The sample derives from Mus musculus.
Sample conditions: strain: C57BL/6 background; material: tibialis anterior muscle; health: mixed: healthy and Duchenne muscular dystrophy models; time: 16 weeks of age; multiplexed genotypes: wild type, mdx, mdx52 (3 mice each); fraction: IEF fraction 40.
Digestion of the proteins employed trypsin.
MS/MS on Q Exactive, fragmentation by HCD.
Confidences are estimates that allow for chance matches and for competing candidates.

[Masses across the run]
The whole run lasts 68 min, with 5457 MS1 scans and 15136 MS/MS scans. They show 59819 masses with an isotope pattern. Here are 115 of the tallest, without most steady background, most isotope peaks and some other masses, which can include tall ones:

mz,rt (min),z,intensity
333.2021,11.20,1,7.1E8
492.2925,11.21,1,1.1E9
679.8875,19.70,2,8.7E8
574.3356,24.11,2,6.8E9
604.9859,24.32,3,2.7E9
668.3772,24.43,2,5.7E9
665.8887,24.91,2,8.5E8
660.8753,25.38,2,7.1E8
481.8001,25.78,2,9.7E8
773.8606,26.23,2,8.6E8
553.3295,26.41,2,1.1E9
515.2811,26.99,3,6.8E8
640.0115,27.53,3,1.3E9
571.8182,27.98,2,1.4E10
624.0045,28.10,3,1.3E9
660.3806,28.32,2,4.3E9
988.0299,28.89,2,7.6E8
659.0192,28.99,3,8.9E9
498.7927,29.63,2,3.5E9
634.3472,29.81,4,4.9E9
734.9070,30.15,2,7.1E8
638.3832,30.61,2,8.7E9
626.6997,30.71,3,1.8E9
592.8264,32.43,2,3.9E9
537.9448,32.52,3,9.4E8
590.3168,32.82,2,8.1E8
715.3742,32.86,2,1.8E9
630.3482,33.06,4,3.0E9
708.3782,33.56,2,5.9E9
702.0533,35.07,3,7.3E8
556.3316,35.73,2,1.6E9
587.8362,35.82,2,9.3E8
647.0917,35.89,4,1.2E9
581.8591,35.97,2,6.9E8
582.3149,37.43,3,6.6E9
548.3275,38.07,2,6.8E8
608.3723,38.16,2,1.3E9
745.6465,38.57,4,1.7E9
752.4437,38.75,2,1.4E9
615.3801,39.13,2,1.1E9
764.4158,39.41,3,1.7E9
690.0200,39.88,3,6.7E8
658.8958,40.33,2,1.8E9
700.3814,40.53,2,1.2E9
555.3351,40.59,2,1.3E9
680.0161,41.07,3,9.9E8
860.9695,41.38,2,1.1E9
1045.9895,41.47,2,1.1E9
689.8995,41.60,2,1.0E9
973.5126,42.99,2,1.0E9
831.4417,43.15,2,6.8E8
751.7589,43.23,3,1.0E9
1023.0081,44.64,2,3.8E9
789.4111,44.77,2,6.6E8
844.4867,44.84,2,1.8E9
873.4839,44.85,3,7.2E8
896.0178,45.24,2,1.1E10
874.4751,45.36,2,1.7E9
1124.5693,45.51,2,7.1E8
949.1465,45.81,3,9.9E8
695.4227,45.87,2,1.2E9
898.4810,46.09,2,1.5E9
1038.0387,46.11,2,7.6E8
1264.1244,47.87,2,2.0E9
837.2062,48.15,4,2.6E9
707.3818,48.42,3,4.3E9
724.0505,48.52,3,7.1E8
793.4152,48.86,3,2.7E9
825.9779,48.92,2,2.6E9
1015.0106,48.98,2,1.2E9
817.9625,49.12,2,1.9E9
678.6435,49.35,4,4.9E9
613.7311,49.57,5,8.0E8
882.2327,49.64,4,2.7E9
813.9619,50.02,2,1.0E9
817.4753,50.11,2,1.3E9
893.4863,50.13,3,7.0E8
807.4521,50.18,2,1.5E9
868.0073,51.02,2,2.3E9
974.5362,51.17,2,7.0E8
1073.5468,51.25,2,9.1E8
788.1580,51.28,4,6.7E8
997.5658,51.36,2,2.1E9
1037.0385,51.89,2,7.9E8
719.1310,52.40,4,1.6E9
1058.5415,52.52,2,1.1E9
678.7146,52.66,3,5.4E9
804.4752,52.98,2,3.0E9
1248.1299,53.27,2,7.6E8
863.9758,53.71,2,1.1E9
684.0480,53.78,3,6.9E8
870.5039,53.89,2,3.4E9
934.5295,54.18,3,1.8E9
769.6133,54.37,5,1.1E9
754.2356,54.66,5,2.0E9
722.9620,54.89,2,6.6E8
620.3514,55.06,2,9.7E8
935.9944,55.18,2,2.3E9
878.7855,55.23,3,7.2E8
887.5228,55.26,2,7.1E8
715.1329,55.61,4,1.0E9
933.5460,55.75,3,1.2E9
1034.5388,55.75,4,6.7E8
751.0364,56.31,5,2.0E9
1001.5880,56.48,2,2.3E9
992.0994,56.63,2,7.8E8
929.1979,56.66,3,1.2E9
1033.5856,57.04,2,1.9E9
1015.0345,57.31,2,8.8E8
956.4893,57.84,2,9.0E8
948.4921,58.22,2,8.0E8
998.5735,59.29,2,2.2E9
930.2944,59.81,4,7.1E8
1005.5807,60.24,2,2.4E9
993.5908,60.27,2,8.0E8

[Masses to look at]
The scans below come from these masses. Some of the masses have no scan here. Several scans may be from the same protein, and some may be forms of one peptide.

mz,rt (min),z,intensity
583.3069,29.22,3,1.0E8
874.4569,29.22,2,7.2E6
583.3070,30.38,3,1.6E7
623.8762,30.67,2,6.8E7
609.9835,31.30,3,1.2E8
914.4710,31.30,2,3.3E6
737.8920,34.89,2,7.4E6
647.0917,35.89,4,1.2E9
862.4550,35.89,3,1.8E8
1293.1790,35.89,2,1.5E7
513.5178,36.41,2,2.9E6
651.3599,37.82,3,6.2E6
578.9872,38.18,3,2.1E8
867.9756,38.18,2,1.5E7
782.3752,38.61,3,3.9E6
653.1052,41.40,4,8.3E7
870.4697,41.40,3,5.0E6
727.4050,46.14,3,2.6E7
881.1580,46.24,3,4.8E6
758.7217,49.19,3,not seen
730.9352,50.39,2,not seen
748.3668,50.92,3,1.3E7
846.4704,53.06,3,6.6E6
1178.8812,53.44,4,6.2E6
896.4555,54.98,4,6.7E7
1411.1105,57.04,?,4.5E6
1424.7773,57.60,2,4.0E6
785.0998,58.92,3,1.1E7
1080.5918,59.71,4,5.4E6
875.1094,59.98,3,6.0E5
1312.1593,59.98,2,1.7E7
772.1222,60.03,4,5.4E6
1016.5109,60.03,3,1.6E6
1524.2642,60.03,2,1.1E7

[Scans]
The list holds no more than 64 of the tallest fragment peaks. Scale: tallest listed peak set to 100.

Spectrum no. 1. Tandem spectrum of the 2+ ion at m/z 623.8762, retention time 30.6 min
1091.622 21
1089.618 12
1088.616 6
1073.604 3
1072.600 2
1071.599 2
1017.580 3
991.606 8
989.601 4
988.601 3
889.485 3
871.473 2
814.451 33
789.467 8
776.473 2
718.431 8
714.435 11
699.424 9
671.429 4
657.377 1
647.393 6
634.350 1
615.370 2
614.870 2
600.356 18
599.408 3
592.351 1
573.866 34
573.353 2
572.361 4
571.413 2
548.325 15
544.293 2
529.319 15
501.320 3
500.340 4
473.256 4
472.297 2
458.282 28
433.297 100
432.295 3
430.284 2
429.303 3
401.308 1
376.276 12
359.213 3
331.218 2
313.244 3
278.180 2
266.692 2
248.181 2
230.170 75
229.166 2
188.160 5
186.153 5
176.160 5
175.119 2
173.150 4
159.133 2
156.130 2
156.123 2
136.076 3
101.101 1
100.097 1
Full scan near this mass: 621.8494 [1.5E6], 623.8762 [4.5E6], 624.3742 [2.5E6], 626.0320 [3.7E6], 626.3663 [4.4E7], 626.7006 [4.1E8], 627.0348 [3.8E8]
Assignments: 376.276 [y1]; 433.297 [y2]; 548.325 [y3]; 647.393 [y4]; 718.431 [y5]; 789.467 [y6]; 458.282 [b1]; 529.319 [b2]; 600.356 [b3]; 699.424 [b4]; 814.451 [b5]; 871.473 [b6]; 430.284 [a1]; 501.320 [a2]; 572.361 [a3]; 671.429 [a4]; 614.870 [parent-H2O^2]; 230.170 [whole tag]; 615.370 [parent-H2O^2+i]
Sequence: [TMT6plex]-K[Succinyl]AAVDGK[TMT6plex]
Estimated confidence: high, 90%
Protein: Titin (Ttn, A2ASS6) (or a close relative)

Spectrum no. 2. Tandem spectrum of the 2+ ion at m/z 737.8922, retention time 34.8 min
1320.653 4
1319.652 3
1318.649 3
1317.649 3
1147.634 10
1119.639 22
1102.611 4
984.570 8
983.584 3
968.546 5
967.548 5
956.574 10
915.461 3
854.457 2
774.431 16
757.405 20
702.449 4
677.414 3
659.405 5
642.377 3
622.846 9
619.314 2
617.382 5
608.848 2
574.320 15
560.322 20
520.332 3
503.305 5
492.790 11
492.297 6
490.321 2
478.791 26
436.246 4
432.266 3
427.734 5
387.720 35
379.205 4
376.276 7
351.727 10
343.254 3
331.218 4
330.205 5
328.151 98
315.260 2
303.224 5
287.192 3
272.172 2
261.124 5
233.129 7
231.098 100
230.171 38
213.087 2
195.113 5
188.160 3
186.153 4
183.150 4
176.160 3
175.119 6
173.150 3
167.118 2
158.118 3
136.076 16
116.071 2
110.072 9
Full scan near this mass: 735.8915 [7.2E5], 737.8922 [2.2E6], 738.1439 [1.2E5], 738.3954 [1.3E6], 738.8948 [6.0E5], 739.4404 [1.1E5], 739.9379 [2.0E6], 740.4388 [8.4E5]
Assignments: 231.098 [y2]; 328.151 [y3]; 331.218 [b1]; 432.266 [b2]; 503.305 [b3]; 659.405 [b4]; 774.431 [b5]; 387.720 [b5^2]; 436.246 [b6^2]; 984.570 [b7]; 492.790 [b7^2]; 1147.634 [b8]; 574.320 [b8^2]; 622.846 [b9^2]; 213.087 [y2-H2O]; 642.377 [b4-NH3]; 757.405 [b5-NH3]; 379.205 [b5-NH3^2]; 854.457 [b6-NH3]; 427.734 [b6-NH3^2]; 967.548 [b7-NH3]; 303.224 [a1]; 956.574 [a7]; 1119.639 [a8]; 167.118 [internal-PP-CO]; 195.113 [internal-PP]; 233.129 [internal-YP-CO]; 261.124 [internal-YP]; 136.076 [imm. Y]; 230.171 [whole tag]; 968.546 [b7-NH3+i]
Sequence: [TMT6plex]-TTARDPIYPPD
Estimated confidence: very high, 99%
Protein: Titin (Ttn, A2ASS6)

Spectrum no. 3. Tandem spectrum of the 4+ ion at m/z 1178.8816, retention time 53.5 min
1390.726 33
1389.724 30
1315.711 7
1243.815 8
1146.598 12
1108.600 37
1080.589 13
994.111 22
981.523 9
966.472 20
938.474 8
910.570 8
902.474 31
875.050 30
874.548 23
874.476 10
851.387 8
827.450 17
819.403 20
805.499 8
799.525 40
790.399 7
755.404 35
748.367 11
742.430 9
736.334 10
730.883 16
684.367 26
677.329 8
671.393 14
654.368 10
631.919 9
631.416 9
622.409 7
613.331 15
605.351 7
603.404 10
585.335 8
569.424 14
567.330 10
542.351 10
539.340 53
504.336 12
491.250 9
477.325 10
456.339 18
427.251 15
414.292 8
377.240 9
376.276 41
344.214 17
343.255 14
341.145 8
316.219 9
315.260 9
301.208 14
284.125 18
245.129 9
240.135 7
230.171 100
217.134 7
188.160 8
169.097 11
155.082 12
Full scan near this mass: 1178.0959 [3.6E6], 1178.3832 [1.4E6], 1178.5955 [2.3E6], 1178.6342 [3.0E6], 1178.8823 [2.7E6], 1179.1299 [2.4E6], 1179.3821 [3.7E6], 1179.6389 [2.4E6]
Assignments: 376.276 [y1]; 504.336 [y2]; 603.404 [y3]; 799.525 [y5]; 1243.815 [y7]; 622.409 [y7^2]; 874.548 [y11^2]; 994.111 [y14^2]; 377.240 [b1]; 605.351 [b3]; 230.171 [whole tag]; 875.050 [y11^2+i]
Sequence: [TMT6plex]-FVESRDVVMTDTSITEEQAGP[Oxidation]GEPAAPFFISK[TMT6plex]PVVQK[TMT6plex] picked at isotope +2
Estimated confidence: low, 50%
Close rivals: [TMT6plex]-FVESRDVVM[Oxidation]TDTSITEEQAGPGEPAAPFFISK[TMT6plex]PVVQK[TMT6plex] picked at isotope +2 [very low, 35%]
Too few site-determining ions to place the modification firmly.
Protein: Titin (Ttn, A2ASS6)

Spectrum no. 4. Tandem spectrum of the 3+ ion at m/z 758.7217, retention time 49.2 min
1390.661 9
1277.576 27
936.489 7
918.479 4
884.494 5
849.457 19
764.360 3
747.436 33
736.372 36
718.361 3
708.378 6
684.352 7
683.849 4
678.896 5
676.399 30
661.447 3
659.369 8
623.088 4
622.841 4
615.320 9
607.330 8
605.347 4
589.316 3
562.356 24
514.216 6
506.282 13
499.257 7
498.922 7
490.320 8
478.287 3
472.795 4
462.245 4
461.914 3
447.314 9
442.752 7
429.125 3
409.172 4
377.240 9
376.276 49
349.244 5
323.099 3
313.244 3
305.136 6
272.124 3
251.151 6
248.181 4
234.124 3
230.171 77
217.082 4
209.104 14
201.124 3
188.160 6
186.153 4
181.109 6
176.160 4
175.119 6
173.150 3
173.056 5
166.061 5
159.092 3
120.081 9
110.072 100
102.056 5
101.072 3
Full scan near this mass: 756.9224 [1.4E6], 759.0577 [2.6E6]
Assignments: 376.276 [y1]; 562.356 [y2]; 676.399 [y3]; 747.436 [y4]; 884.494 [y5]; 442.752 [y5^2]; 377.240 [b1]; 506.282 [b2]; 607.330 [b3]; 736.372 [b4]; 849.457 [b5]; 936.489 [b6]; 1277.576 [b9]; 1390.661 [b10]; 764.360 [b11^2]; 659.369 [y3-NH3]; 589.316 [b3-H2O]; 718.361 [b4-H2O]; 918.479 [b6-H2O]; 349.244 [a1]; 478.287 [a2]; 708.378 [a4]; 181.109 [internal-HA-CO]; 201.124 [internal-IS]; 209.104 [internal-HA]; 217.082 [internal-SE]; 251.151 [internal-IH]; 429.125 [internal-SED[Dehydrated]D]; 102.056 [imm. E]; 110.072 [imm. H]; 120.081 [imm. F]; 159.092 [imm. W]; 230.171 [whole tag]
Sequence: [TMT6plex]-FETEISED[Dehydrated]DIHANWK[TMT6plex]
Estimated confidence: low, 40%
Close rivals: [TMT6plex]-FETEISEDD[Dehydrated]IHANWK[TMT6plex] [low, 40%]; [TMT6plex]-FETEISE[Dehydrated]DDIHANWK[TMT6plex] [very low, 5%]
Too few site-determining ions to place the modification firmly.
Protein: Titin (Ttn, A2ASS6)

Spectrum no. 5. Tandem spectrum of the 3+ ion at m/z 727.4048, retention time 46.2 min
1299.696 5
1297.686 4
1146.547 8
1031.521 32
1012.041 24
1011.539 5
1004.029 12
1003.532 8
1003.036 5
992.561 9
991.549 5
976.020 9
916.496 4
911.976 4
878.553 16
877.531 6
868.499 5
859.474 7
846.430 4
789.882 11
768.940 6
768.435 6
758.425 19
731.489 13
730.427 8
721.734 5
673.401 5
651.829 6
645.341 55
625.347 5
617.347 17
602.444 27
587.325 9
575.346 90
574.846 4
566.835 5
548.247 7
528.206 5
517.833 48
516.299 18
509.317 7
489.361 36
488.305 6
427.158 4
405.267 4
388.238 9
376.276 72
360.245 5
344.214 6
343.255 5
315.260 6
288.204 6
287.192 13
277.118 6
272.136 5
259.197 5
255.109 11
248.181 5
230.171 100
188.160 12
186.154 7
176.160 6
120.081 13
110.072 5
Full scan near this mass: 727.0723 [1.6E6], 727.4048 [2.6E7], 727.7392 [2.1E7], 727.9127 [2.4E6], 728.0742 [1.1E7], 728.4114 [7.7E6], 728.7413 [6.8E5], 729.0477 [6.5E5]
Assignments: 376.276 [y1]; 489.361 [y2]; 602.444 [y3]; 731.489 [y4]; 878.553 [y5]; 517.833 [y6^2]; 575.346 [y7^2]; 768.435 [y11^2]; 287.192 [b1]; 388.238 [b2]; 516.299 [b3]; 645.341 [b4]; 758.425 [b5]; 859.474 [b6]; 916.496 [b7]; 1031.521 [b8]; 1146.547 [b9]; 651.829 [b10^2]; 789.882 [b12^2]; 846.430 [b13^2]; 509.317 [y6-NH3^2]; 566.835 [y7-NH3^2]; 259.197 [a1]; 360.245 [a2]; 488.305 [a3]; 617.347 [a4]; 730.427 [a5]; 1003.532 [a8]; 721.734 [parent-NH3^3]; 272.136 [internal-DR]; 277.118 [internal-FE]; 548.247 [internal-DRFE]; 120.081 [imm. F]; 230.171 [whole tag]; 768.940 [y11^2+i]
Sequence: [TMT6plex]-GTQEITGDDRFELIK[TMT6plex]
Estimated confidence: very high, 99%
Protein: Titin (Ttn, A2ASS6)

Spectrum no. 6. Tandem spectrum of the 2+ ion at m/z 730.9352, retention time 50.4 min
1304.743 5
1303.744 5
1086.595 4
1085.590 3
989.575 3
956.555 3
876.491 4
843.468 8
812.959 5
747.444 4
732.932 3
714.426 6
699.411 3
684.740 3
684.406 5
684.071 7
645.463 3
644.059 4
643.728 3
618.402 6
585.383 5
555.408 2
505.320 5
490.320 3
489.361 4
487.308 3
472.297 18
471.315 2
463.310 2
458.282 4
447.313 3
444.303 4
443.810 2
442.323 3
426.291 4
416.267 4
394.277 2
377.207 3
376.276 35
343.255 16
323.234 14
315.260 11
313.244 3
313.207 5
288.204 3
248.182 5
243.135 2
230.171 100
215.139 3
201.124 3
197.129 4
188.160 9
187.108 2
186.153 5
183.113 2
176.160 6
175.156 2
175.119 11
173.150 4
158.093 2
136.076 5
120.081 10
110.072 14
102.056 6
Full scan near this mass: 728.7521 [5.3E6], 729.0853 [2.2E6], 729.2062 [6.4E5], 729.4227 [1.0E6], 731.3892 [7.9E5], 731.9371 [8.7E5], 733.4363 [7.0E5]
Assignments: 376.276 [y1]; 505.320 [y2]; 618.402 [y3]; 747.444 [y4]; 876.491 [y5]; 989.575 [y6]; 343.255 [b1]; 472.297 [b2]; 585.383 [b3]; 714.426 [b4]; 843.468 [b5]; 956.555 [b6]; 1085.590 [b7]; 487.308 [y2-H2O]; 315.260 [a1]; 444.303 [a2]; 102.056 [imm. E]; 230.171 [whole tag]; 1086.595 [b7+i]
Sequence: [TMT6plex]-LEIEELEK[TMT6plex]
Estimated confidence: very high, 99%
Protein: Titin (Ttn, A2ASS6)

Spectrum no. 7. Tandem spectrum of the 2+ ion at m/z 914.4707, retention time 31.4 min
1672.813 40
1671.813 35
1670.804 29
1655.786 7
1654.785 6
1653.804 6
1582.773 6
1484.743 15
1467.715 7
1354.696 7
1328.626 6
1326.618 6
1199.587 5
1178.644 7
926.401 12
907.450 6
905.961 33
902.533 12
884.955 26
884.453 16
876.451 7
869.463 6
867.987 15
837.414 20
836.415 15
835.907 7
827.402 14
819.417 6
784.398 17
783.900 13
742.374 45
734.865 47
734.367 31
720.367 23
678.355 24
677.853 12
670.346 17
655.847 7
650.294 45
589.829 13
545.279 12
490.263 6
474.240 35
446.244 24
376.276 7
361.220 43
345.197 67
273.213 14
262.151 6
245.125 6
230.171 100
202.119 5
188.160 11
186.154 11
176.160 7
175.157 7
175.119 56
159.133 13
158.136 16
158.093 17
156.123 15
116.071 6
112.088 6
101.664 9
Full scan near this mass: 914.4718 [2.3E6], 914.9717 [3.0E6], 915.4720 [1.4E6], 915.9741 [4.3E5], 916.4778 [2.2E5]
Assignments: 175.119 [y1]; 262.151 [y2]; 361.220 [y3]; 490.263 [y4]; 650.294 [y5]; 926.401 [y7]; 1354.696 [y9]; 677.853 [y9^2]; 742.374 [y10^2]; 345.197 [b1]; 474.240 [b2]; 545.279 [b3]; 902.533 [b4]; 1178.644 [b6]; 589.829 [b6^2]; 1467.715 [b8]; 734.367 [b8^2]; 783.900 [b9^2]; 1653.804 [b10]; 827.402 [b10^2]; 158.093 [y1-NH3]; 245.125 [y2-NH3]; 446.244 [a2]; 905.961 [parent-NH3^2]; 112.088 [imm. R-NH3]; 230.171 [whole tag]; 734.865 [b8^2+i]; 784.398 [b9^2+i]
Sequence: [TMT6plex]-DEAK[TMT6plex]FEC[Carbamidomethyl]EVSR
Estimated confidence: very high, 99%
Protein: Titin (Ttn, A2ASS6)

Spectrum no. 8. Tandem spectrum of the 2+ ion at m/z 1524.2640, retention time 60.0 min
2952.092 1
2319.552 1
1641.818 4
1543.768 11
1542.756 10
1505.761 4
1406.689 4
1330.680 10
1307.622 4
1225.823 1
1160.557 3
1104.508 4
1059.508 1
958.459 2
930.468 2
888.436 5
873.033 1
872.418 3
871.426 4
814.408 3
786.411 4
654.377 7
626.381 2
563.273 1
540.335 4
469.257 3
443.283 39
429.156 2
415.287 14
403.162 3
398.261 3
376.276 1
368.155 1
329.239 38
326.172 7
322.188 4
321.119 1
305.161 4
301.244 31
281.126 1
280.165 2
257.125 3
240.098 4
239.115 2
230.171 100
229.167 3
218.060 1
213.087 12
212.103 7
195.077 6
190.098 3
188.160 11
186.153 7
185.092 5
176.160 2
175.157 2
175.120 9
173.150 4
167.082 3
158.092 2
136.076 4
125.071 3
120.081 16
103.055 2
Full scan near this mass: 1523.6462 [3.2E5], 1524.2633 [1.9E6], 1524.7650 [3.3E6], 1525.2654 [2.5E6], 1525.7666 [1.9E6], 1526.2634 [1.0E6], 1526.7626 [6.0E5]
Assignments: 175.120 [y1]; 322.188 [y2]; 469.257 [y3]; 888.436 [y6]; 1104.508 [y8]; 1330.680 [y10]; 1542.756 [y12]; 1641.818 [y13]; 329.239 [b1]; 443.283 [b2]; 540.335 [b3]; 654.377 [b4]; 814.408 [b5]; 871.426 [b6]; 958.459 [b7]; 1059.508 [b8]; 1160.557 [b9]; 1307.622 [b10]; 1406.689 [b11]; 1505.761 [b12]; 158.092 [y1-NH3]; 305.161 [y2-NH3]; 301.244 [a1]; 415.287 [a2]; 626.381 [a4]; 786.411 [a5]; 930.468 [a7]; 185.092 [internal-PD-CO]; 212.103 [internal-NP]; 213.087 [internal-PD]; 218.060 [internal-C[Carbamidomethyl]G]; 257.125 [internal-QQ]; 326.172 [internal-PDL]; 429.156 [internal-PNC[Carbamidomethyl]G]; 120.081 [imm. F]; 136.076 [imm. Y]; 230.171 [whole tag]; 1543.768 [y12+i]
Sequence: [TMT6plex]-VNPNC[Carbamidomethyl]GSTTFVVPDLISEQQYFFR
Estimated confidence: very high, 99%
Protein: Titin (Ttn, A2ASS6)

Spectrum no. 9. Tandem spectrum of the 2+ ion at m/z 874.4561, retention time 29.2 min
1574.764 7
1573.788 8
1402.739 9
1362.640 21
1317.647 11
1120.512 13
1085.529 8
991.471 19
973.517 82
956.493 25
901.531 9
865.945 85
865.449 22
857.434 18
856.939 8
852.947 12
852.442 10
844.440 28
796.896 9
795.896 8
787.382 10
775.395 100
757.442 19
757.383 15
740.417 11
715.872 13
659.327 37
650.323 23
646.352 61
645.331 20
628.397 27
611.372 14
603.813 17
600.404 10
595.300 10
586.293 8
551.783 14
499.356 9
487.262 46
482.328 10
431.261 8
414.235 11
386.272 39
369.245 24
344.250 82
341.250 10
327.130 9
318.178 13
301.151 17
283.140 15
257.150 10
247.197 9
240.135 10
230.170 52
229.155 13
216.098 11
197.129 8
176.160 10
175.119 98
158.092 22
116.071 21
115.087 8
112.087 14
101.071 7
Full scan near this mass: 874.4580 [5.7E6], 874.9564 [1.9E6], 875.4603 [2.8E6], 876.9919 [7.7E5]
Assignments: 175.119 [y1]; 318.178 [y2]; 431.261 [y3]; 646.352 [y5]; 775.395 [y6]; 991.471 [y8]; 1120.512 [y9]; 1362.640 [y11]; 386.272 [b1]; 499.356 [b2]; 628.397 [b3]; 757.442 [b4]; 973.517 [b6]; 487.262 [b6^2]; 551.783 [b7^2]; 595.300 [b8^2]; 1317.647 [b9]; 659.327 [b9^2]; 715.872 [b10^2]; 1573.788 [b11]; 158.092 [y1-NH3]; 301.151 [y2-NH3]; 414.235 [y3-NH3]; 757.383 [y6-H2O]; 482.328 [b2-NH3]; 611.372 [b3-NH3]; 740.417 [b4-NH3]; 956.493 [b6-NH3]; 1085.529 [b7-NH3]; 586.293 [b8-H2O^2]; 650.323 [b9-H2O^2]; 600.404 [a3]; 865.449 [parent-H2O^2]; 865.945 [parent-NH3^2]; 216.098 [internal-SQ]; 229.155 [internal-LE[Methyl]-CO]; 257.150 [internal-LE[Methyl]]; 101.071 [imm. Q]; 112.087 [imm. R-NH3]; 230.170 [whole tag]
Sequence: [TMT6plex]-RLEETDESQLE[Methyl]R
Estimated confidence: high, 90%
Protein: Titin (Ttn, A2ASS6)

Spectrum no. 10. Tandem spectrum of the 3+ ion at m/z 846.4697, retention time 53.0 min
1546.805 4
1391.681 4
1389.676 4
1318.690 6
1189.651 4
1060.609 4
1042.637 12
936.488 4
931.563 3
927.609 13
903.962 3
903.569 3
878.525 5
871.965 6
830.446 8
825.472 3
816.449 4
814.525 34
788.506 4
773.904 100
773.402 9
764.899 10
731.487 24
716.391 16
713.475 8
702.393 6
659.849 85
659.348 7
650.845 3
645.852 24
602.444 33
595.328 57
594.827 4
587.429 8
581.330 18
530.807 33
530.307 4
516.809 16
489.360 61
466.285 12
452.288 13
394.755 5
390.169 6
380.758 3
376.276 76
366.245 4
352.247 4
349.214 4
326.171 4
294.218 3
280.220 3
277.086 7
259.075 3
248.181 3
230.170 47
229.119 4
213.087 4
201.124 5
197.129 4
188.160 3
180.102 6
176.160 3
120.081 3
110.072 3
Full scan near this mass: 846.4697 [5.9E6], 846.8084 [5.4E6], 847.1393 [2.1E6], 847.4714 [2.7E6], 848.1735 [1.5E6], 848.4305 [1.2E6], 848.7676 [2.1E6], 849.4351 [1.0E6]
Assignments: 376.276 [y1]; 489.360 [y2]; 602.444 [y3]; 878.525 [y5]; 587.429 [b1]; 294.218 [b1^2]; 731.487 [b3]; 366.245 [b3^2]; 788.506 [b4]; 394.755 [b4^2]; 931.563 [b5]; 466.285 [b5^2]; 1060.609 [b6]; 530.807 [b6^2]; 1189.651 [b7]; 595.328 [b7^2]; 1318.690 [b8]; 659.849 [b8^2]; 716.391 [b9^2]; 1546.805 [b10]; 773.904 [b10^2]; 830.446 [b11^2]; 903.962 [b12^2]; 814.525 [y5-CH4SO]; 927.609 [y6-CH4SO]; 1042.637 [y7-CH4SO]; 713.475 [b3-H2O]; 650.845 [b8-H2O^2]; 764.899 [b10-H2O^2]; 903.569 [a5]; 201.124 [internal-ID-CO]; 229.119 [internal-ID]; 259.075 [internal-M[Oxidation]E-H2O]; 277.086 [internal-M[Oxidation]E]; 390.169 [internal-IM[Oxidation]E]; 230.170 [whole tag]
Sequence: [TMT6plex]-K[TMT6plex]GSGE[Methyl]EEEIDIM[Oxidation]ELLK[TMT6plex]
Estimated confidence: high, 90%
Protein: Titin (Ttn, A2ASS6)

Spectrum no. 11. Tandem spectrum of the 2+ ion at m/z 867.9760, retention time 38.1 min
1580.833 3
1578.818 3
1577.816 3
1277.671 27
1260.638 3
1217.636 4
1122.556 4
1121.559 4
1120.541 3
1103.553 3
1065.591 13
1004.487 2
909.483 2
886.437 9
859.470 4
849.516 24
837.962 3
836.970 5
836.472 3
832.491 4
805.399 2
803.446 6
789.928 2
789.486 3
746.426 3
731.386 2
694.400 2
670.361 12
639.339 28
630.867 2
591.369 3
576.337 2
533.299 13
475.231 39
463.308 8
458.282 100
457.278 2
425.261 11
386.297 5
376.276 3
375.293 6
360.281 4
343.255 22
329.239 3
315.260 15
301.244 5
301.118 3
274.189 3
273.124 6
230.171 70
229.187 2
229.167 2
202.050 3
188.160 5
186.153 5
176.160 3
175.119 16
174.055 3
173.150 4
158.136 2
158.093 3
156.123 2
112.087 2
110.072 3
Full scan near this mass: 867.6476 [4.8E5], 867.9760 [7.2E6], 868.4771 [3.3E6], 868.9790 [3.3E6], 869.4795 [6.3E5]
Assignments: 175.119 [y1]; 274.189 [y2]; 849.516 [y4]; 1065.591 [y6]; 533.299 [y6^2]; 1277.671 [y8]; 639.339 [y8^2]; 343.255 [b1]; 458.282 [b2]; 670.361 [b4]; 886.437 [b6]; 731.386 [b8^2]; 158.093 [y1-NH3]; 475.231 [y3-NH3]; 832.491 [y4-NH3]; 1260.638 [y8-NH3]; 315.260 [a1]; 859.470 [parent-NH3^2]; 576.337 [internal-K[TMT6plex]W[Dioxidation]]; 1004.487 [internal-PDTDK[TMT6plex]W[Dioxidation]]; 112.087 [imm. R-NH3]; 230.171 [whole tag]
Sequence: [TMT6plex]-LDPDTDK[TMT6plex]W[Dioxidation]VR
Estimated confidence: high, 90%
Protein: Titin (Ttn, A2ASS6)

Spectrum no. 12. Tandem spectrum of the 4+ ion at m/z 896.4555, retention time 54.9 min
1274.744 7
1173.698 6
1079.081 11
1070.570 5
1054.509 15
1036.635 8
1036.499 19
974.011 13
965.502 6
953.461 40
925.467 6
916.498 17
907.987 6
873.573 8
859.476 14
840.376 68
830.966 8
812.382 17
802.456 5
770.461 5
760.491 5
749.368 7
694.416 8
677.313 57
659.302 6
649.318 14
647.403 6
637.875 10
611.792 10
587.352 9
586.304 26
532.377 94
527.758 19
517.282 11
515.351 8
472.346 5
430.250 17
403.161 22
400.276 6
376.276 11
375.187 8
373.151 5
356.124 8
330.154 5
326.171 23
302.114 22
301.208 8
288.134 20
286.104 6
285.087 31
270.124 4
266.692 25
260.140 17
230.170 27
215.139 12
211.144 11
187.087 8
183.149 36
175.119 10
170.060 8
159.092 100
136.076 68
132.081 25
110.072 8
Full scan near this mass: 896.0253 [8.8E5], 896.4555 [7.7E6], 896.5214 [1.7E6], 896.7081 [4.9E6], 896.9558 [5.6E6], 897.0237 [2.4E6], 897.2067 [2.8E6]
Assignments: 175.119 [y1]; 532.377 [y2]; 266.692 [y2^2]; 647.403 [y3]; 760.491 [y4]; 873.573 [y5]; 1036.635 [y6]; 1173.698 [y7]; 587.352 [y7^2]; 1274.744 [y8]; 637.875 [y8^2]; 694.416 [y9^2]; 802.456 [y11^2]; 830.966 [y12^2]; 859.476 [y13^2]; 916.498 [y14^2]; 974.011 [y15^2]; 1079.081 [y17^2]; 301.208 [b1]; 430.250 [b2]; 517.282 [b3]; 677.313 [b4]; 840.376 [b5]; 953.461 [b6]; 1054.509 [b7]; 515.351 [y2-NH3]; 907.987 [y14-NH3^2]; 965.502 [y15-NH3^2]; 1070.570 [y17-NH3^2]; 659.302 [b4-H2O]; 1036.499 [b7-H2O]; 649.318 [a4]; 812.382 [a5]; 925.467 [a6]; 183.149 [internal-PL-CO]; 211.144 [internal-PL]; 215.139 [internal-LT]; 260.140 [internal-TW-CO]; 270.124 [internal-TW-H2O]; 288.134 [internal-TW]; 302.114 [internal-WD]; 326.171 [internal-PLD]; 373.151 [internal-WDA]; 403.161 [internal-TWD]; 110.072 [imm. H]; 136.076 [imm. Y]; 159.092 [imm. W]; 230.170 [whole tag]
Sequence: [TMT6plex]-AESC[Carbamidomethyl]YLTWDAPLDNGGSEITHYIIDK[TMT6plex]R
Estimated confidence: very high, 99%
Protein: Titin (Ttn, A2ASS6)

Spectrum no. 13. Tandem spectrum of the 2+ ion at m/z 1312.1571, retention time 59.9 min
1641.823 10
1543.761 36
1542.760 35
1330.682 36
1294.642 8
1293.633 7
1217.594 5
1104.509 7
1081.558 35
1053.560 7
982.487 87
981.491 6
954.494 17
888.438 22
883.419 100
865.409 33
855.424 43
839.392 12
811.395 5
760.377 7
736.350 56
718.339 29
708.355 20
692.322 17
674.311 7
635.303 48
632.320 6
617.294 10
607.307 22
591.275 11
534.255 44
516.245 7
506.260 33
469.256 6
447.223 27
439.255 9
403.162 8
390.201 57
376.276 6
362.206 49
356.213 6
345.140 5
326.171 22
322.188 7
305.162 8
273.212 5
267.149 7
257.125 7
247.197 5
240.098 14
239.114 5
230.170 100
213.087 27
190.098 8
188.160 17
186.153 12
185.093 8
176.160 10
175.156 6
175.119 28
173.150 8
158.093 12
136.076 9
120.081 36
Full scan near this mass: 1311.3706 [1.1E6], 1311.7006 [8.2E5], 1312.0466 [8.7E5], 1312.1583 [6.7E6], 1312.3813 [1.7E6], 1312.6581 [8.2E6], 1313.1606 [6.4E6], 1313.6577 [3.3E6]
Compared with scan 8, this peptide measures about 424.21 Da lighter. Shared peaks include scan 8's y1, y2, y3, y6, y8, y10, y12 and y13. Shifted by that mass: that scan's b5 to 390.201 (b1 here), b6 to 447.223 (b2 here), b7 to 534.255 (b3 here), b8 to 635.303 (b4 here), b9 to 736.350 (b5 here).
Assignments: 175.119 [y1]; 322.188 [y2]; 469.256 [y3]; 632.320 [y4]; 760.377 [y5]; 888.438 [y6]; 1104.509 [y8]; 1217.594 [y9]; 1330.682 [y10]; 1542.760 [y12]; 1641.823 [y13]; 390.201 [b1]; 447.223 [b2]; 534.255 [b3]; 635.303 [b4]; 736.350 [b5]; 883.419 [b6]; 982.487 [b7]; 1081.558 [b8]; 1293.633 [b10]; 158.093 [y1-NH3]; 305.162 [y2-NH3]; 516.245 [b3-H2O]; 617.294 [b4-H2O]; 718.339 [b5-H2O]; 865.409 [b6-H2O]; 362.206 [a1]; 506.260 [a3]; 607.307 [a4]; 708.355 [a5]; 855.424 [a6]; 954.494 [a7]; 1053.560 [a8]; 185.093 [internal-PD-CO]; 213.087 [internal-PD]; 257.125 [internal-QQ]; 326.171 [internal-PDL]; 345.140 [internal-SEQ]; 439.255 [internal-PDLI]; 120.081 [imm. F]; 136.076 [imm. Y]; 230.170 [whole tag]; 1294.642 [b10+i]; 1543.761 [y12+i]
Sequence: [TMT6plex]-C[Carbamidomethyl]GSTTFVVPDLISEQQYFFR
Estimated confidence: very high, 99%
Protein: Titin (Ttn, A2ASS6)

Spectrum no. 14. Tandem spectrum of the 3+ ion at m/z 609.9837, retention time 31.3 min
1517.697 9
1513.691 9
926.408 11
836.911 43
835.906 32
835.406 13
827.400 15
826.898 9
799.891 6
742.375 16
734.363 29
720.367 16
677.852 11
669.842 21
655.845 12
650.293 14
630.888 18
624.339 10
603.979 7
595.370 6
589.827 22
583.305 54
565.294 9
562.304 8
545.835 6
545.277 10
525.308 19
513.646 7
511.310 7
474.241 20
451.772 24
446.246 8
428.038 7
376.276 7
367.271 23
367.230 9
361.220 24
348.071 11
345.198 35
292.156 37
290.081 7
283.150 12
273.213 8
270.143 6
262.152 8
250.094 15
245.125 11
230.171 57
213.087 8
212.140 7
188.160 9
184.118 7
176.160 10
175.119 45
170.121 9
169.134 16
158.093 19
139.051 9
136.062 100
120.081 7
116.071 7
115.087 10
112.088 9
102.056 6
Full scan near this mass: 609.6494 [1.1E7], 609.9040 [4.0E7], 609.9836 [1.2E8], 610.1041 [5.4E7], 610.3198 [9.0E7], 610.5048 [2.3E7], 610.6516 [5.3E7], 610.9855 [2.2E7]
The same neutral mass as scan 7, in a different charge state and at about the same time. The peaks in common include scan 7's b8^2, y1, y2, y3, y5, y7, y9^2 and y10^2.
Assignments: 175.119 [y1]; 262.152 [y2]; 361.220 [y3]; 650.293 [y5]; 926.408 [y7]; 677.852 [y9^2]; 742.375 [y10^2]; 345.198 [b1]; 474.241 [b2]; 545.277 [b3]; 451.772 [b4^2]; 525.308 [b5^2]; 589.827 [b6^2]; 669.842 [b7^2]; 734.363 [b8^2]; 158.093 [y1-NH3]; 245.125 [y2-NH3]; 446.246 [a2]; 603.979 [parent-H2O^3]; 102.056 [imm. E]; 112.088 [imm. R-NH3]; 120.081 [imm. F]; 230.171 [whole tag]
Sequence: [TMT6plex]-DEAK[TMT6plex]FEC[Carbamidomethyl]EVSR
Estimated confidence: very high, 99%
Protein: Titin (Ttn, A2ASS6)

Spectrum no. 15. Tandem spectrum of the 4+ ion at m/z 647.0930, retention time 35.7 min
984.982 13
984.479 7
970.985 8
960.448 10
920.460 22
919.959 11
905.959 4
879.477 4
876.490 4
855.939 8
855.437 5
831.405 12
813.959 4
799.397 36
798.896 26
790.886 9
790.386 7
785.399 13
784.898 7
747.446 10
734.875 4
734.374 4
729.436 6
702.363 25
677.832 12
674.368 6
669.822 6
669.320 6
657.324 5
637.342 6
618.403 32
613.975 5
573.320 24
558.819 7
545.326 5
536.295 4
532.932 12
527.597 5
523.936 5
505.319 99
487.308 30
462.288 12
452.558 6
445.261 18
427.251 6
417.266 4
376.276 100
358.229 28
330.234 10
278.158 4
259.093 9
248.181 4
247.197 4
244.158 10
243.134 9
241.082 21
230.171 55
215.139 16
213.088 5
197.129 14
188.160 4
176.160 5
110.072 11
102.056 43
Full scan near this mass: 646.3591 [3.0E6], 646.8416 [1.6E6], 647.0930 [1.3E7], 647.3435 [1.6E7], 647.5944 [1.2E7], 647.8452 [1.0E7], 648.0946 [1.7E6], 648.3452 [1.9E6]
Relative to scan 6, the neutral mass is about 1124.49 Da heavier. Recurring here: that scan's y1, y2, y3, y4 and y5.
Assignments: 376.276 [y1]; 505.319 [y2]; 618.403 [y3]; 747.446 [y4]; 876.490 [y5]; 358.229 [b1]; 445.261 [b2]; 573.320 [b3]; 702.363 [b4]; 831.405 [b5]; 960.448 [b6]; 677.832 [b9^2]; 734.374 [b10^2]; 798.896 [b11^2]; 532.932 [b11^3]; 855.437 [b12^2]; 919.959 [b13^2]; 984.479 [b14^2]; 487.308 [y2-H2O]; 244.158 [y2-H2O^2]; 729.436 [y4-H2O]; 427.251 [b2-H2O]; 669.320 [b9-NH3^2]; 790.386 [b11-NH3^2]; 330.234 [a1]; 417.266 [a2]; 545.326 [a3]; 674.368 [a4]; 215.139 [internal-LE-CO]; 241.082 [internal-EE-H2O]; 243.134 [internal-LE]; 259.093 [internal-EE]; 536.295 [internal-HRLE]; 102.056 [imm. E]; 110.072 [imm. H]; 230.171 [whole tag]; 669.822 [b9-NH3^2+i]; 734.875 [b10^2+i]; 790.886 [b11-NH3^2+i]; 799.397 [b11^2+i]; 855.939 [b12^2+i]; 920.460 [b13^2+i]; 984.982 [b14^2+i]
Sequence: [TMT6plex]-QSQEEETHRLEIEELEK[TMT6plex]
Estimated confidence: very high, 99%
Protein: Titin (Ttn, A2ASS6)

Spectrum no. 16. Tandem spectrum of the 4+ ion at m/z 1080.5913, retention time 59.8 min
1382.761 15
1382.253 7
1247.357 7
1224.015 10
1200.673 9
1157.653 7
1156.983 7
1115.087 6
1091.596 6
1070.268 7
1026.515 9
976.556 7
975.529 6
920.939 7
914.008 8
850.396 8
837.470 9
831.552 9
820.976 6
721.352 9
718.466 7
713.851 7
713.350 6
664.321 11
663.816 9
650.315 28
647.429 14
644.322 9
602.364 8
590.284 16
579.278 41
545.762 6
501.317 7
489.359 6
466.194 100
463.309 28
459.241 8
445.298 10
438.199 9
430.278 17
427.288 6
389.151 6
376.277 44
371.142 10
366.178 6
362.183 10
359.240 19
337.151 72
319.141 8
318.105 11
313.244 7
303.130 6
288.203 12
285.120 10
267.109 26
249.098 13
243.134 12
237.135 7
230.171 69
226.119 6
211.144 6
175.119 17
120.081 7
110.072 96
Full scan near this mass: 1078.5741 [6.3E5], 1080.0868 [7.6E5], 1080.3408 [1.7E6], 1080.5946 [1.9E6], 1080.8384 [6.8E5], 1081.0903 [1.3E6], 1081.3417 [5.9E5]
Assignments: 376.277 [y1]; 463.309 [y2]; 837.470 [y5]; 820.976 [y10^2]; 914.008 [y12^2]; 1382.253 [y20^2]; 445.298 [y2-H2O]; 110.072 [imm. H]; 120.081 [imm. F]; 230.171 [whole tag]; 1382.761 [y20^2+i]
Sequence: [TMT6plex]-VHELAAEFISK[Succinyl]PQNLEILEGEK[TMT6plex]AEFVC[Carbamidomethyl]TISK[TMT6plex] picked at isotope +2
Estimated confidence: low, 40%
Protein: Titin (Ttn, A2ASS6), if the peptide is right

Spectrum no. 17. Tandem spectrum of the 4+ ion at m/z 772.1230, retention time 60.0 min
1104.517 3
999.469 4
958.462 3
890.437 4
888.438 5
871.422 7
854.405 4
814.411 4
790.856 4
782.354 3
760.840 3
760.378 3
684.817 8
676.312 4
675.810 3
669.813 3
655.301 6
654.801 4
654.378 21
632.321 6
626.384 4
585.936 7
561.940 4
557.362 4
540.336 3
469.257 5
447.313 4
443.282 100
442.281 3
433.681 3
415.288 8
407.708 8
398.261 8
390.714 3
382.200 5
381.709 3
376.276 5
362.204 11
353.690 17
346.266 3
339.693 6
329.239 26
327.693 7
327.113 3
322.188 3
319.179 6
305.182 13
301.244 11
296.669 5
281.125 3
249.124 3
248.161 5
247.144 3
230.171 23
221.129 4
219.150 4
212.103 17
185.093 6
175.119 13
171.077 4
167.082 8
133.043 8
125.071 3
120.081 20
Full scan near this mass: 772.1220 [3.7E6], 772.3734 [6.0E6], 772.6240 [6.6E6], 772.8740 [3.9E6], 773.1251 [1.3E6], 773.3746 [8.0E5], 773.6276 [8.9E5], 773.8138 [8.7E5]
Relative to scan 8, the neutral mass is about 37.95 Da heavier. The peaks in common include that scan's b4, b5, b7, y1, y2, y3, y6 and y8.
Assignments: 175.119 [y1]; 322.188 [y2]; 469.257 [y3]; 632.321 [y4]; 760.378 [y5]; 888.438 [y6]; 1104.517 [y8]; 790.856 [y12^2]; 329.239 [b1]; 443.282 [b2]; 540.336 [b3]; 654.378 [b4]; 814.411 [b5]; 958.462 [b7]; 999.469 [y7-H2O]; 854.405 [b6-NH3]; 301.244 [a1]; 415.288 [a2]; 626.384 [a4]; 212.103 [internal-NP]; 219.150 [internal-FV-CO]; 221.129 [internal-TF-CO]; 247.144 [internal-FV]; 249.124 [internal-TF]; 120.081 [imm. F]; 133.043 [imm. C(cam)]; 230.171 [whole tag]
Sequence: [TMT6plex]-VNPNC[Carbamidomethyl]GSTTFVVPDLISEQQYFFR + a calcium ion in place of two protons (+37.947 Da) (site open)
Estimated confidence: high, 90%
Protein: Titin (Ttn, A2ASS6)

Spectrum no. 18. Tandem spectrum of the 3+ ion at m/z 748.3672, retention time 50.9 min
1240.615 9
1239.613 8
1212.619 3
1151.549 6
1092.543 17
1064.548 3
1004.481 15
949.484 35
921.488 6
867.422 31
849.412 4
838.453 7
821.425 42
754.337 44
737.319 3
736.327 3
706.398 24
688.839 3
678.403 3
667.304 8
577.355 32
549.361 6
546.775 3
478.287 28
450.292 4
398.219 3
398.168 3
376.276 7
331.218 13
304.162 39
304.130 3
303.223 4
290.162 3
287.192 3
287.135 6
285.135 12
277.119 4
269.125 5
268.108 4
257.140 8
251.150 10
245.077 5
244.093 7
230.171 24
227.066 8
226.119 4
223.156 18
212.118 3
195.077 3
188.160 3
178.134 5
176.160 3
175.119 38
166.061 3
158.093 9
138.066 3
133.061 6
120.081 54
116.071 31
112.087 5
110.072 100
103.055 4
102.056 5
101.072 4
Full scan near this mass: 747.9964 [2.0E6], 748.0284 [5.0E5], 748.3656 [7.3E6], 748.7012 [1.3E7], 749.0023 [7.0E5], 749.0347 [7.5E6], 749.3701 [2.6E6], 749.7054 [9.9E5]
Assignments: 175.119 [y1]; 304.162 [y2]; 667.304 [y5]; 754.337 [y6]; 867.422 [y7]; 1004.481 [y8]; 1151.549 [y9]; 331.218 [b1]; 478.287 [b2]; 577.355 [b3]; 706.398 [b4]; 821.425 [b5]; 949.484 [b6]; 1092.543 [b7]; 1239.613 [b8]; 688.839 [b9^2]; 158.093 [y1-NH3]; 287.135 [y2-NH3]; 736.327 [y6-H2O]; 849.412 [y7-H2O]; 303.223 [a1]; 450.292 [a2]; 549.361 [a3]; 678.403 [a4]; 921.488 [a6]; 1064.548 [a7]; 223.156 [internal-HI-CO]; 227.066 [internal-ED-H2O]; 244.093 [internal-DQ]; 245.077 [internal-ED]; 251.150 [internal-HI]; 257.140 [internal-FH-CO]; 277.119 [internal-FE]; 285.135 [internal-FH]; 398.219 [internal-FHI]; 101.072 [imm. Q]; 102.056 [imm. E]; 110.072 [imm. H]; 112.087 [imm. R-NH3]; 120.081 [imm. F]; 230.171 [whole tag]; 1240.615 [b8+i]
Sequence: [TMT6plex]-TFVEDQE[Methyl]FHISSFEER
Estimated confidence: high, 90%
Protein: Titin (Ttn, A2ASS6)

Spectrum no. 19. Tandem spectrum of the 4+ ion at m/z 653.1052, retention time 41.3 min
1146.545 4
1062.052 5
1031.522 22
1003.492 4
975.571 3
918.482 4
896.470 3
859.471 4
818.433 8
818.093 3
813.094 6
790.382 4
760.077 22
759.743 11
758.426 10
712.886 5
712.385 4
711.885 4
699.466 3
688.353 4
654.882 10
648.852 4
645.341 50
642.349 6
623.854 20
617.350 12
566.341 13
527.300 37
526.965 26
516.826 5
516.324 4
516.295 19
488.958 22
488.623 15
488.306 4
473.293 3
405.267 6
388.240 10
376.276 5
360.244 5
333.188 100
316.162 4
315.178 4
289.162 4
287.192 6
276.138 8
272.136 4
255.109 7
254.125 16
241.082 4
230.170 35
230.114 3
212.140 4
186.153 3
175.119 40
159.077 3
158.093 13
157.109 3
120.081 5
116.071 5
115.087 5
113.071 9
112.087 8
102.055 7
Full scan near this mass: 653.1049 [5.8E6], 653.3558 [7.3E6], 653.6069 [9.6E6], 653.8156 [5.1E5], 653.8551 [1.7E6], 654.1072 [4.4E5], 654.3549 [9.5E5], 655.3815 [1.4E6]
Against scan 5, this peptide measures about 429.20 Da heavier. Shared peaks include that scan's b1, b2, b3, b4, b5, b6, b8 and b9.
Assignments: 175.119 [y1]; 333.188 [y3]; 516.324 [y7^2]; 488.623 [y10^3]; 526.965 [y11^3]; 287.192 [b1]; 388.240 [b2]; 516.295 [b3]; 645.341 [b4]; 758.426 [b5]; 859.471 [b6]; 1031.522 [b8]; 1146.545 [b9]; 759.743 [b16^3]; 157.109 [y1-H2O]; 158.093 [y1-NH3]; 315.178 [y3-H2O]; 316.162 [y3-NH3]; 360.244 [a2]; 488.306 [a3]; 617.350 [a4]; 648.852 [parent-NH3^4]; 159.077 [internal-TG]; 230.114 [internal-TQ]; 272.136 [internal-DR]; 473.293 [internal-K[TMT6plex]D]; 699.466 [internal-LIK[TMT6plex]D]; 102.055 [imm. E]; 112.087 [imm. R-NH3]; 120.081 [imm. F]; 230.170 [whole tag]; 488.958 [y10^3+i]; 527.300 [y11^3+i]; 760.077 [b16^3+i]
Sequence: [TMT6plex]-GTQEITGDDRFELIK[TMT6plex]DGTR
Estimated confidence: very high, 99%
Protein: Titin (Ttn, A2ASS6)

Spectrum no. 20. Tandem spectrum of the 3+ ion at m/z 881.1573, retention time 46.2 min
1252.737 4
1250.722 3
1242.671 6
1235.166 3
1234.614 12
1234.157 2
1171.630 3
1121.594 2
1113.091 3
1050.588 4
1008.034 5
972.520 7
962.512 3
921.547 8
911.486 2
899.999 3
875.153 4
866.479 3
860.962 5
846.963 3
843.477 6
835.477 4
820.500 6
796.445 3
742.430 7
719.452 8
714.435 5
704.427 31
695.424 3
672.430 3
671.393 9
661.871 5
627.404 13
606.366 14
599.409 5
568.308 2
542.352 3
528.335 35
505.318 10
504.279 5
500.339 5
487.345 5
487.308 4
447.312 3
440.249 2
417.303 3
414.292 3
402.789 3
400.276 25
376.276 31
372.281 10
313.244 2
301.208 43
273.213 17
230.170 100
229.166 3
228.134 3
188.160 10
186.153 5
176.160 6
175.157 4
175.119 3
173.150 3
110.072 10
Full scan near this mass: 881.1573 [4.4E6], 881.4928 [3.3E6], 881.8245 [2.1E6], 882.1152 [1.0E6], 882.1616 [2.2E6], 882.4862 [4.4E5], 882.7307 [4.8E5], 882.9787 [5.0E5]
Assignments: 376.276 [y1]; 505.318 [y2]; 606.366 [y3]; 719.452 [y4]; 820.500 [y5]; 921.547 [y6]; 1050.588 [y7]; 704.427 [y8^2]; 835.477 [y10^2]; 899.999 [y11^2]; 1008.034 [y13^2]; 1121.594 [y15^2]; 301.208 [b1]; 400.276 [b2]; 528.335 [b3]; 627.404 [b4]; 714.435 [b5]; 843.477 [b6]; 972.520 [b7]; 1234.614 [b9]; 796.445 [b10^2]; 860.962 [b11^2]; 911.486 [b12^2]; 487.308 [y2-H2O]; 695.424 [y8-H2O^2]; 1113.091 [y15-NH3^2]; 273.213 [a1]; 372.281 [a2]; 500.339 [a3]; 599.409 [a4]; 875.153 [parent-H2O^3]; 228.134 [internal-VQ]; 230.170 [whole tag]
Sequence: [TMT6plex]-AVQVSEEFDK[TMT6plex]ETTLTEK[TMT6plex]
Estimated confidence: very high, 99%
Protein: Titin (Ttn, A2ASS6)

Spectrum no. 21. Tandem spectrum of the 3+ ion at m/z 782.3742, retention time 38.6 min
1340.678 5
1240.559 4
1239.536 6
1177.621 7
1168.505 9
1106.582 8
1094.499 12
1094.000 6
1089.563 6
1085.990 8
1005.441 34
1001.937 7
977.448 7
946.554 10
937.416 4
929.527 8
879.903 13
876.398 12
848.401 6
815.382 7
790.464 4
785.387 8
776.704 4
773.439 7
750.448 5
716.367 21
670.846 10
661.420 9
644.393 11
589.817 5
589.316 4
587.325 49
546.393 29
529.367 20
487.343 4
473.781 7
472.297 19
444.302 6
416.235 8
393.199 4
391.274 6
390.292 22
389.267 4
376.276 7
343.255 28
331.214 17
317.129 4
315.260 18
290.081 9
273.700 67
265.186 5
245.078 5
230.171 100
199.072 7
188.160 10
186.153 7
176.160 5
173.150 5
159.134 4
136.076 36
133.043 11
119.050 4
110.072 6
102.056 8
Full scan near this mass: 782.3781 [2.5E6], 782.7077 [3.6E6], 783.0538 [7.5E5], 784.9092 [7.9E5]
Assignments: 376.276 [y1]; 546.393 [y2]; 273.700 [y2^2]; 661.420 [y3]; 331.214 [y3^2]; 790.464 [y4]; 946.554 [y6]; 473.781 [y6^2]; 1106.582 [y7]; 1177.621 [y8]; 589.316 [y8^2]; 1340.678 [y9]; 670.846 [y9^2]; 815.382 [y11^2]; 879.903 [y12^2]; 937.416 [y13^2]; 1001.937 [y14^2]; 343.255 [b1]; 472.297 [b2]; 587.325 [b3]; 716.367 [b4]; 876.398 [b5]; 1005.441 [b6]; 1168.505 [b7]; 1239.536 [b8]; 529.367 [y2-NH3]; 265.186 [y2-NH3^2]; 644.393 [y3-NH3]; 773.439 [y4-NH3]; 929.527 [y6-NH3]; 1089.563 [y7-NH3]; 315.260 [a1]; 444.302 [a2]; 848.401 [a5]; 977.448 [a6]; 776.704 [parent-NH3^3]; 245.078 [internal-ED]; 290.081 [internal-EC[Carbamidomethyl]]; 317.129 [internal-C[Carbamidomethyl]GV]; 102.056 [imm. E]; 133.043 [imm. C(cam)]; 136.076 [imm. Y]; 230.171 [whole tag]; 589.817 [y8^2+i]
Sequence: [TMT6plex]-LEDEC[Carbamidomethyl]EYAC[Carbamidomethyl]GVEDR[Methyl]K[TMT6plex]
Estimated confidence: high, 90%
Protein: Titin (Ttn, A2ASS6)

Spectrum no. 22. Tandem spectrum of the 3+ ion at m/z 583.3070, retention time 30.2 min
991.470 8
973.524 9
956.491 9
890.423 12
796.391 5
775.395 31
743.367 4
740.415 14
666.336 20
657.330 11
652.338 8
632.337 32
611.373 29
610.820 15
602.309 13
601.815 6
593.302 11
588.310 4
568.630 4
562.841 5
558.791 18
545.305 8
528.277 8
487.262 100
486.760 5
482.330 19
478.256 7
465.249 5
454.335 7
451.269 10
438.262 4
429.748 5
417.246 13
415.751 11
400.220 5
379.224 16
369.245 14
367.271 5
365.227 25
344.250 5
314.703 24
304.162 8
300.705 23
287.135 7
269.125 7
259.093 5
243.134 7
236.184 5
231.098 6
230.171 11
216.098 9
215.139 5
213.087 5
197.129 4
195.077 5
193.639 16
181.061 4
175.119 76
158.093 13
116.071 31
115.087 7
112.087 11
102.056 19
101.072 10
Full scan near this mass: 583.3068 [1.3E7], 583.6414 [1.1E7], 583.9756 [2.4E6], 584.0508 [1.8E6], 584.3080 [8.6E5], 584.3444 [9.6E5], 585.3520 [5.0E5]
The same neutral mass as scan 9, in a different charge state. A modification may sit on another residue here, which would move the fragments between the two sites. The peaks in common include that scan's b6, b6^2, y1, y6 and y8.
Assignments: 175.119 [y1]; 304.162 [y2]; 417.246 [y3]; 545.305 [y4]; 632.337 [y5]; 775.395 [y6]; 890.423 [y7]; 991.470 [y8]; 193.639 [b1^2]; 314.703 [b3^2]; 379.224 [b4^2]; 429.748 [b5^2]; 973.524 [b6]; 487.262 [b6^2]; 558.791 [b7^2]; 602.309 [b8^2]; 666.336 [b9^2]; 158.093 [y1-NH3]; 287.135 [y2-NH3]; 400.220 [y3-NH3]; 528.277 [y4-NH3]; 482.330 [b2-NH3]; 611.373 [b3-NH3]; 740.415 [b4-NH3]; 956.491 [b6-NH3]; 478.256 [b6-H2O^2]; 593.302 [b8-H2O^2]; 657.330 [b9-H2O^2]; 213.087 [internal-ET-H2O]; 215.139 [internal-LE-CO]; 216.098 [internal-SQ]; 231.098 [internal-ET]; 243.134 [internal-LE]; 259.093 [internal-EE]; 101.072 [imm. Q]; 102.056 [imm. E]; 112.087 [imm. R-NH3]; 230.171 [whole tag]
Sequence: [TMT6plex]-RLEETDE[Methyl]SQLER
Estimated confidence: high, 90%
Protein: Titin (Ttn, A2ASS6)

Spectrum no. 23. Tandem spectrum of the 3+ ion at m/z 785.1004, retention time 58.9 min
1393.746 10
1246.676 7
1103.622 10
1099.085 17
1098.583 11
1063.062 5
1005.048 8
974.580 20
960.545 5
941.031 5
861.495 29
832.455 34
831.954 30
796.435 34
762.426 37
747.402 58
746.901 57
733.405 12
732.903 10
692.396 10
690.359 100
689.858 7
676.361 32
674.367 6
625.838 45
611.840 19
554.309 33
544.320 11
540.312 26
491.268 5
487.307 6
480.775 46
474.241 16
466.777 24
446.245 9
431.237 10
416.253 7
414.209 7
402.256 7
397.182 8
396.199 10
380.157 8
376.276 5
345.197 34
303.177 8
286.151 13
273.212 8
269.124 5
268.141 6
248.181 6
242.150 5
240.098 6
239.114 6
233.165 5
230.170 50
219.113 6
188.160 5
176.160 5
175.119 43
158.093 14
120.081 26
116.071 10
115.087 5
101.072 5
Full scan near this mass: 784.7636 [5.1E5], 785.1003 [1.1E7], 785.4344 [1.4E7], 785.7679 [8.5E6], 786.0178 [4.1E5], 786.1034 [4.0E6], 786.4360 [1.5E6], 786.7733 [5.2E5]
Assignments: 175.119 [y1]; 303.177 [y2]; 431.237 [y3]; 544.320 [y4]; 762.426 [y6]; 861.495 [y7]; 974.580 [y8]; 1103.622 [y9]; 1246.676 [y10]; 1393.746 [y11]; 1005.048 [y14^2]; 345.197 [b1]; 474.241 [b2]; 416.253 [b3^2]; 960.545 [b4]; 480.775 [b4^2]; 554.309 [b5^2]; 625.838 [b6^2]; 690.359 [b7^2]; 746.901 [b8^2]; 796.435 [b9^2]; 831.954 [b10^2]; 158.093 [y1-NH3]; 286.151 [y2-NH3]; 414.209 [y3-NH3]; 674.367 [y5-NH3]; 446.245 [a2]; 219.113 [internal-AF]; 242.150 [internal-IQ]; 487.307 [internal-EK[TMT6plex]]; 101.072 [imm. Q]; 120.081 [imm. F]; 230.170 [whole tag]; 747.402 [b8^2+i]; 832.455 [b10^2+i]
Sequence: [TMT6plex]-DEK[TMT6plex]EFE[Methyl]ELVAFIQQR
Estimated confidence: high, 90%
Protein: Titin (Ttn, A2ASS6)

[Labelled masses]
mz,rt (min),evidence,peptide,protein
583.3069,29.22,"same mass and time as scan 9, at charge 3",[TMT6plex]-RLEETDESQLE[Methyl]R,Ttn
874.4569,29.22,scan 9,[TMT6plex]-RLEETDESQLE[Methyl]R,Ttn
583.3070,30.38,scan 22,[TMT6plex]-RLEETDE[Methyl]SQLER,Ttn
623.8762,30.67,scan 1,[TMT6plex]-K[Succinyl]AAVDGK[TMT6plex],Ttn (or a close relative)
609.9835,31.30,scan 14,[TMT6plex]-DEAK[TMT6plex]FEC[Carbamidomethyl]EVSR,Ttn
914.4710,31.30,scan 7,[TMT6plex]-DEAK[TMT6plex]FEC[Carbamidomethyl]EVSR,Ttn
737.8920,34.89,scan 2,[TMT6plex]-TTARDPIYPPD,Ttn
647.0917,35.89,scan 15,[TMT6plex]-QSQEEETHRLEIEELEK[TMT6plex],Ttn
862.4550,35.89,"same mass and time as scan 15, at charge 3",[TMT6plex]-QSQEEETHRLEIEELEK[TMT6plex],Ttn
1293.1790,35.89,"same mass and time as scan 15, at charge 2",[TMT6plex]-QSQEEETHRLEIEELEK[TMT6plex],Ttn
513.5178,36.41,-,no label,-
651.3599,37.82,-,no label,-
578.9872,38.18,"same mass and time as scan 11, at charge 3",[TMT6plex]-LDPDTDK[TMT6plex]W[Dioxidation]VR,Ttn
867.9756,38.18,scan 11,[TMT6plex]-LDPDTDK[TMT6plex]W[Dioxidation]VR,Ttn
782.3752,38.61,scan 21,[TMT6plex]-LEDEC[Carbamidomethyl]EYAC[Carbamidomethyl]GVEDR[Methyl]K[TMT6plex],Ttn
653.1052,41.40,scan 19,[TMT6plex]-GTQEITGDDRFELIK[TMT6plex]DGTR,Ttn
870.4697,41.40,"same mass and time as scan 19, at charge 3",[TMT6plex]-GTQEITGDDRFELIK[TMT6plex]DGTR,Ttn
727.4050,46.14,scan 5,[TMT6plex]-GTQEITGDDRFELIK[TMT6plex],Ttn
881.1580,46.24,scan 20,[TMT6plex]-AVQVSEEFDK[TMT6plex]ETTLTEK[TMT6plex],Ttn
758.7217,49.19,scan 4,[TMT6plex]-FETEISED[Dehydrated]DIHANWK[TMT6plex] (site uncertain),Ttn
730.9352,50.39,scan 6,[TMT6plex]-LEIEELEK[TMT6plex],Ttn
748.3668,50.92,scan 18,[TMT6plex]-TFVEDQE[Methyl]FHISSFEER,Ttn
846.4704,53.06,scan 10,[TMT6plex]-K[TMT6plex]GSGE[Methyl]EEEIDIM[Oxidation]ELLK[TMT6plex],Ttn
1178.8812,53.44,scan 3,[TMT6plex]-FVESRDVVMTDTSITEEQAGP[Oxidation]GEPAAPFFISK[TMT6plex]PVVQK[TMT6plex] picked at isotope +2 (site uncertain),Ttn
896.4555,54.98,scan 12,[TMT6plex]-AESC[Carbamidomethyl]YLTWDAPLDNGGSEITHYIIDK[TMT6plex]R,Ttn
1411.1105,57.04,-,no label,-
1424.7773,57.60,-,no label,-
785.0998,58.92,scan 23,[TMT6plex]-DEK[TMT6plex]EFE[Methyl]ELVAFIQQR,Ttn
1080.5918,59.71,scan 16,[TMT6plex]-VHELAAEFISK[Succinyl]PQNLEILEGEK[TMT6plex]AEFVC[Carbamidomethyl]TISK[TMT6plex] picked at isotope +2 (only a guess),"Ttn, if the peptide is right"
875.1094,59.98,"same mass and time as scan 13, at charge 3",[TMT6plex]-C[Carbamidomethyl]GSTTFVVPDLISEQQYFFR,Ttn
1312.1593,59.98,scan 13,[TMT6plex]-C[Carbamidomethyl]GSTTFVVPDLISEQQYFFR,Ttn
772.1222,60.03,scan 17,"[TMT6plex]-VNPNC[Carbamidomethyl]GSTTFVVPDLISEQQYFFR and a calcium ion in place of two protons (+37.947 Da), position not fixed by the fragments",Ttn
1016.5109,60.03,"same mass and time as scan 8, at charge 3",[TMT6plex]-VNPNC[Carbamidomethyl]GSTTFVVPDLISEQQYFFR,Ttn
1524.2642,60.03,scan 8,[TMT6plex]-VNPNC[Carbamidomethyl]GSTTFVVPDLISEQQYFFR,Ttn

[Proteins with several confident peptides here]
- Scans 1, 2, 3, 4, 5, 6, 7, 8, 9, 10, 11, 12, 13, 14, 15, 17, 18, 19, 20, 21, 22 and 23: 19 peptides of Titin (Ttn, A2ASS6). These scans cover residues 1034-1050, 1058-1094, 1240-1255, 1448-1459, 9335-9341, 9457-9472, 9503-9519, 9523-9537, 13644-13654, 13664-13682, 13915-13929, 14675-14689, 15711-15720, 17300-17326, 17750-17773 and 17792-17802 of its 35213 residues. 1 of the peptides could also come from a close relative. Scan 16 may belong here too.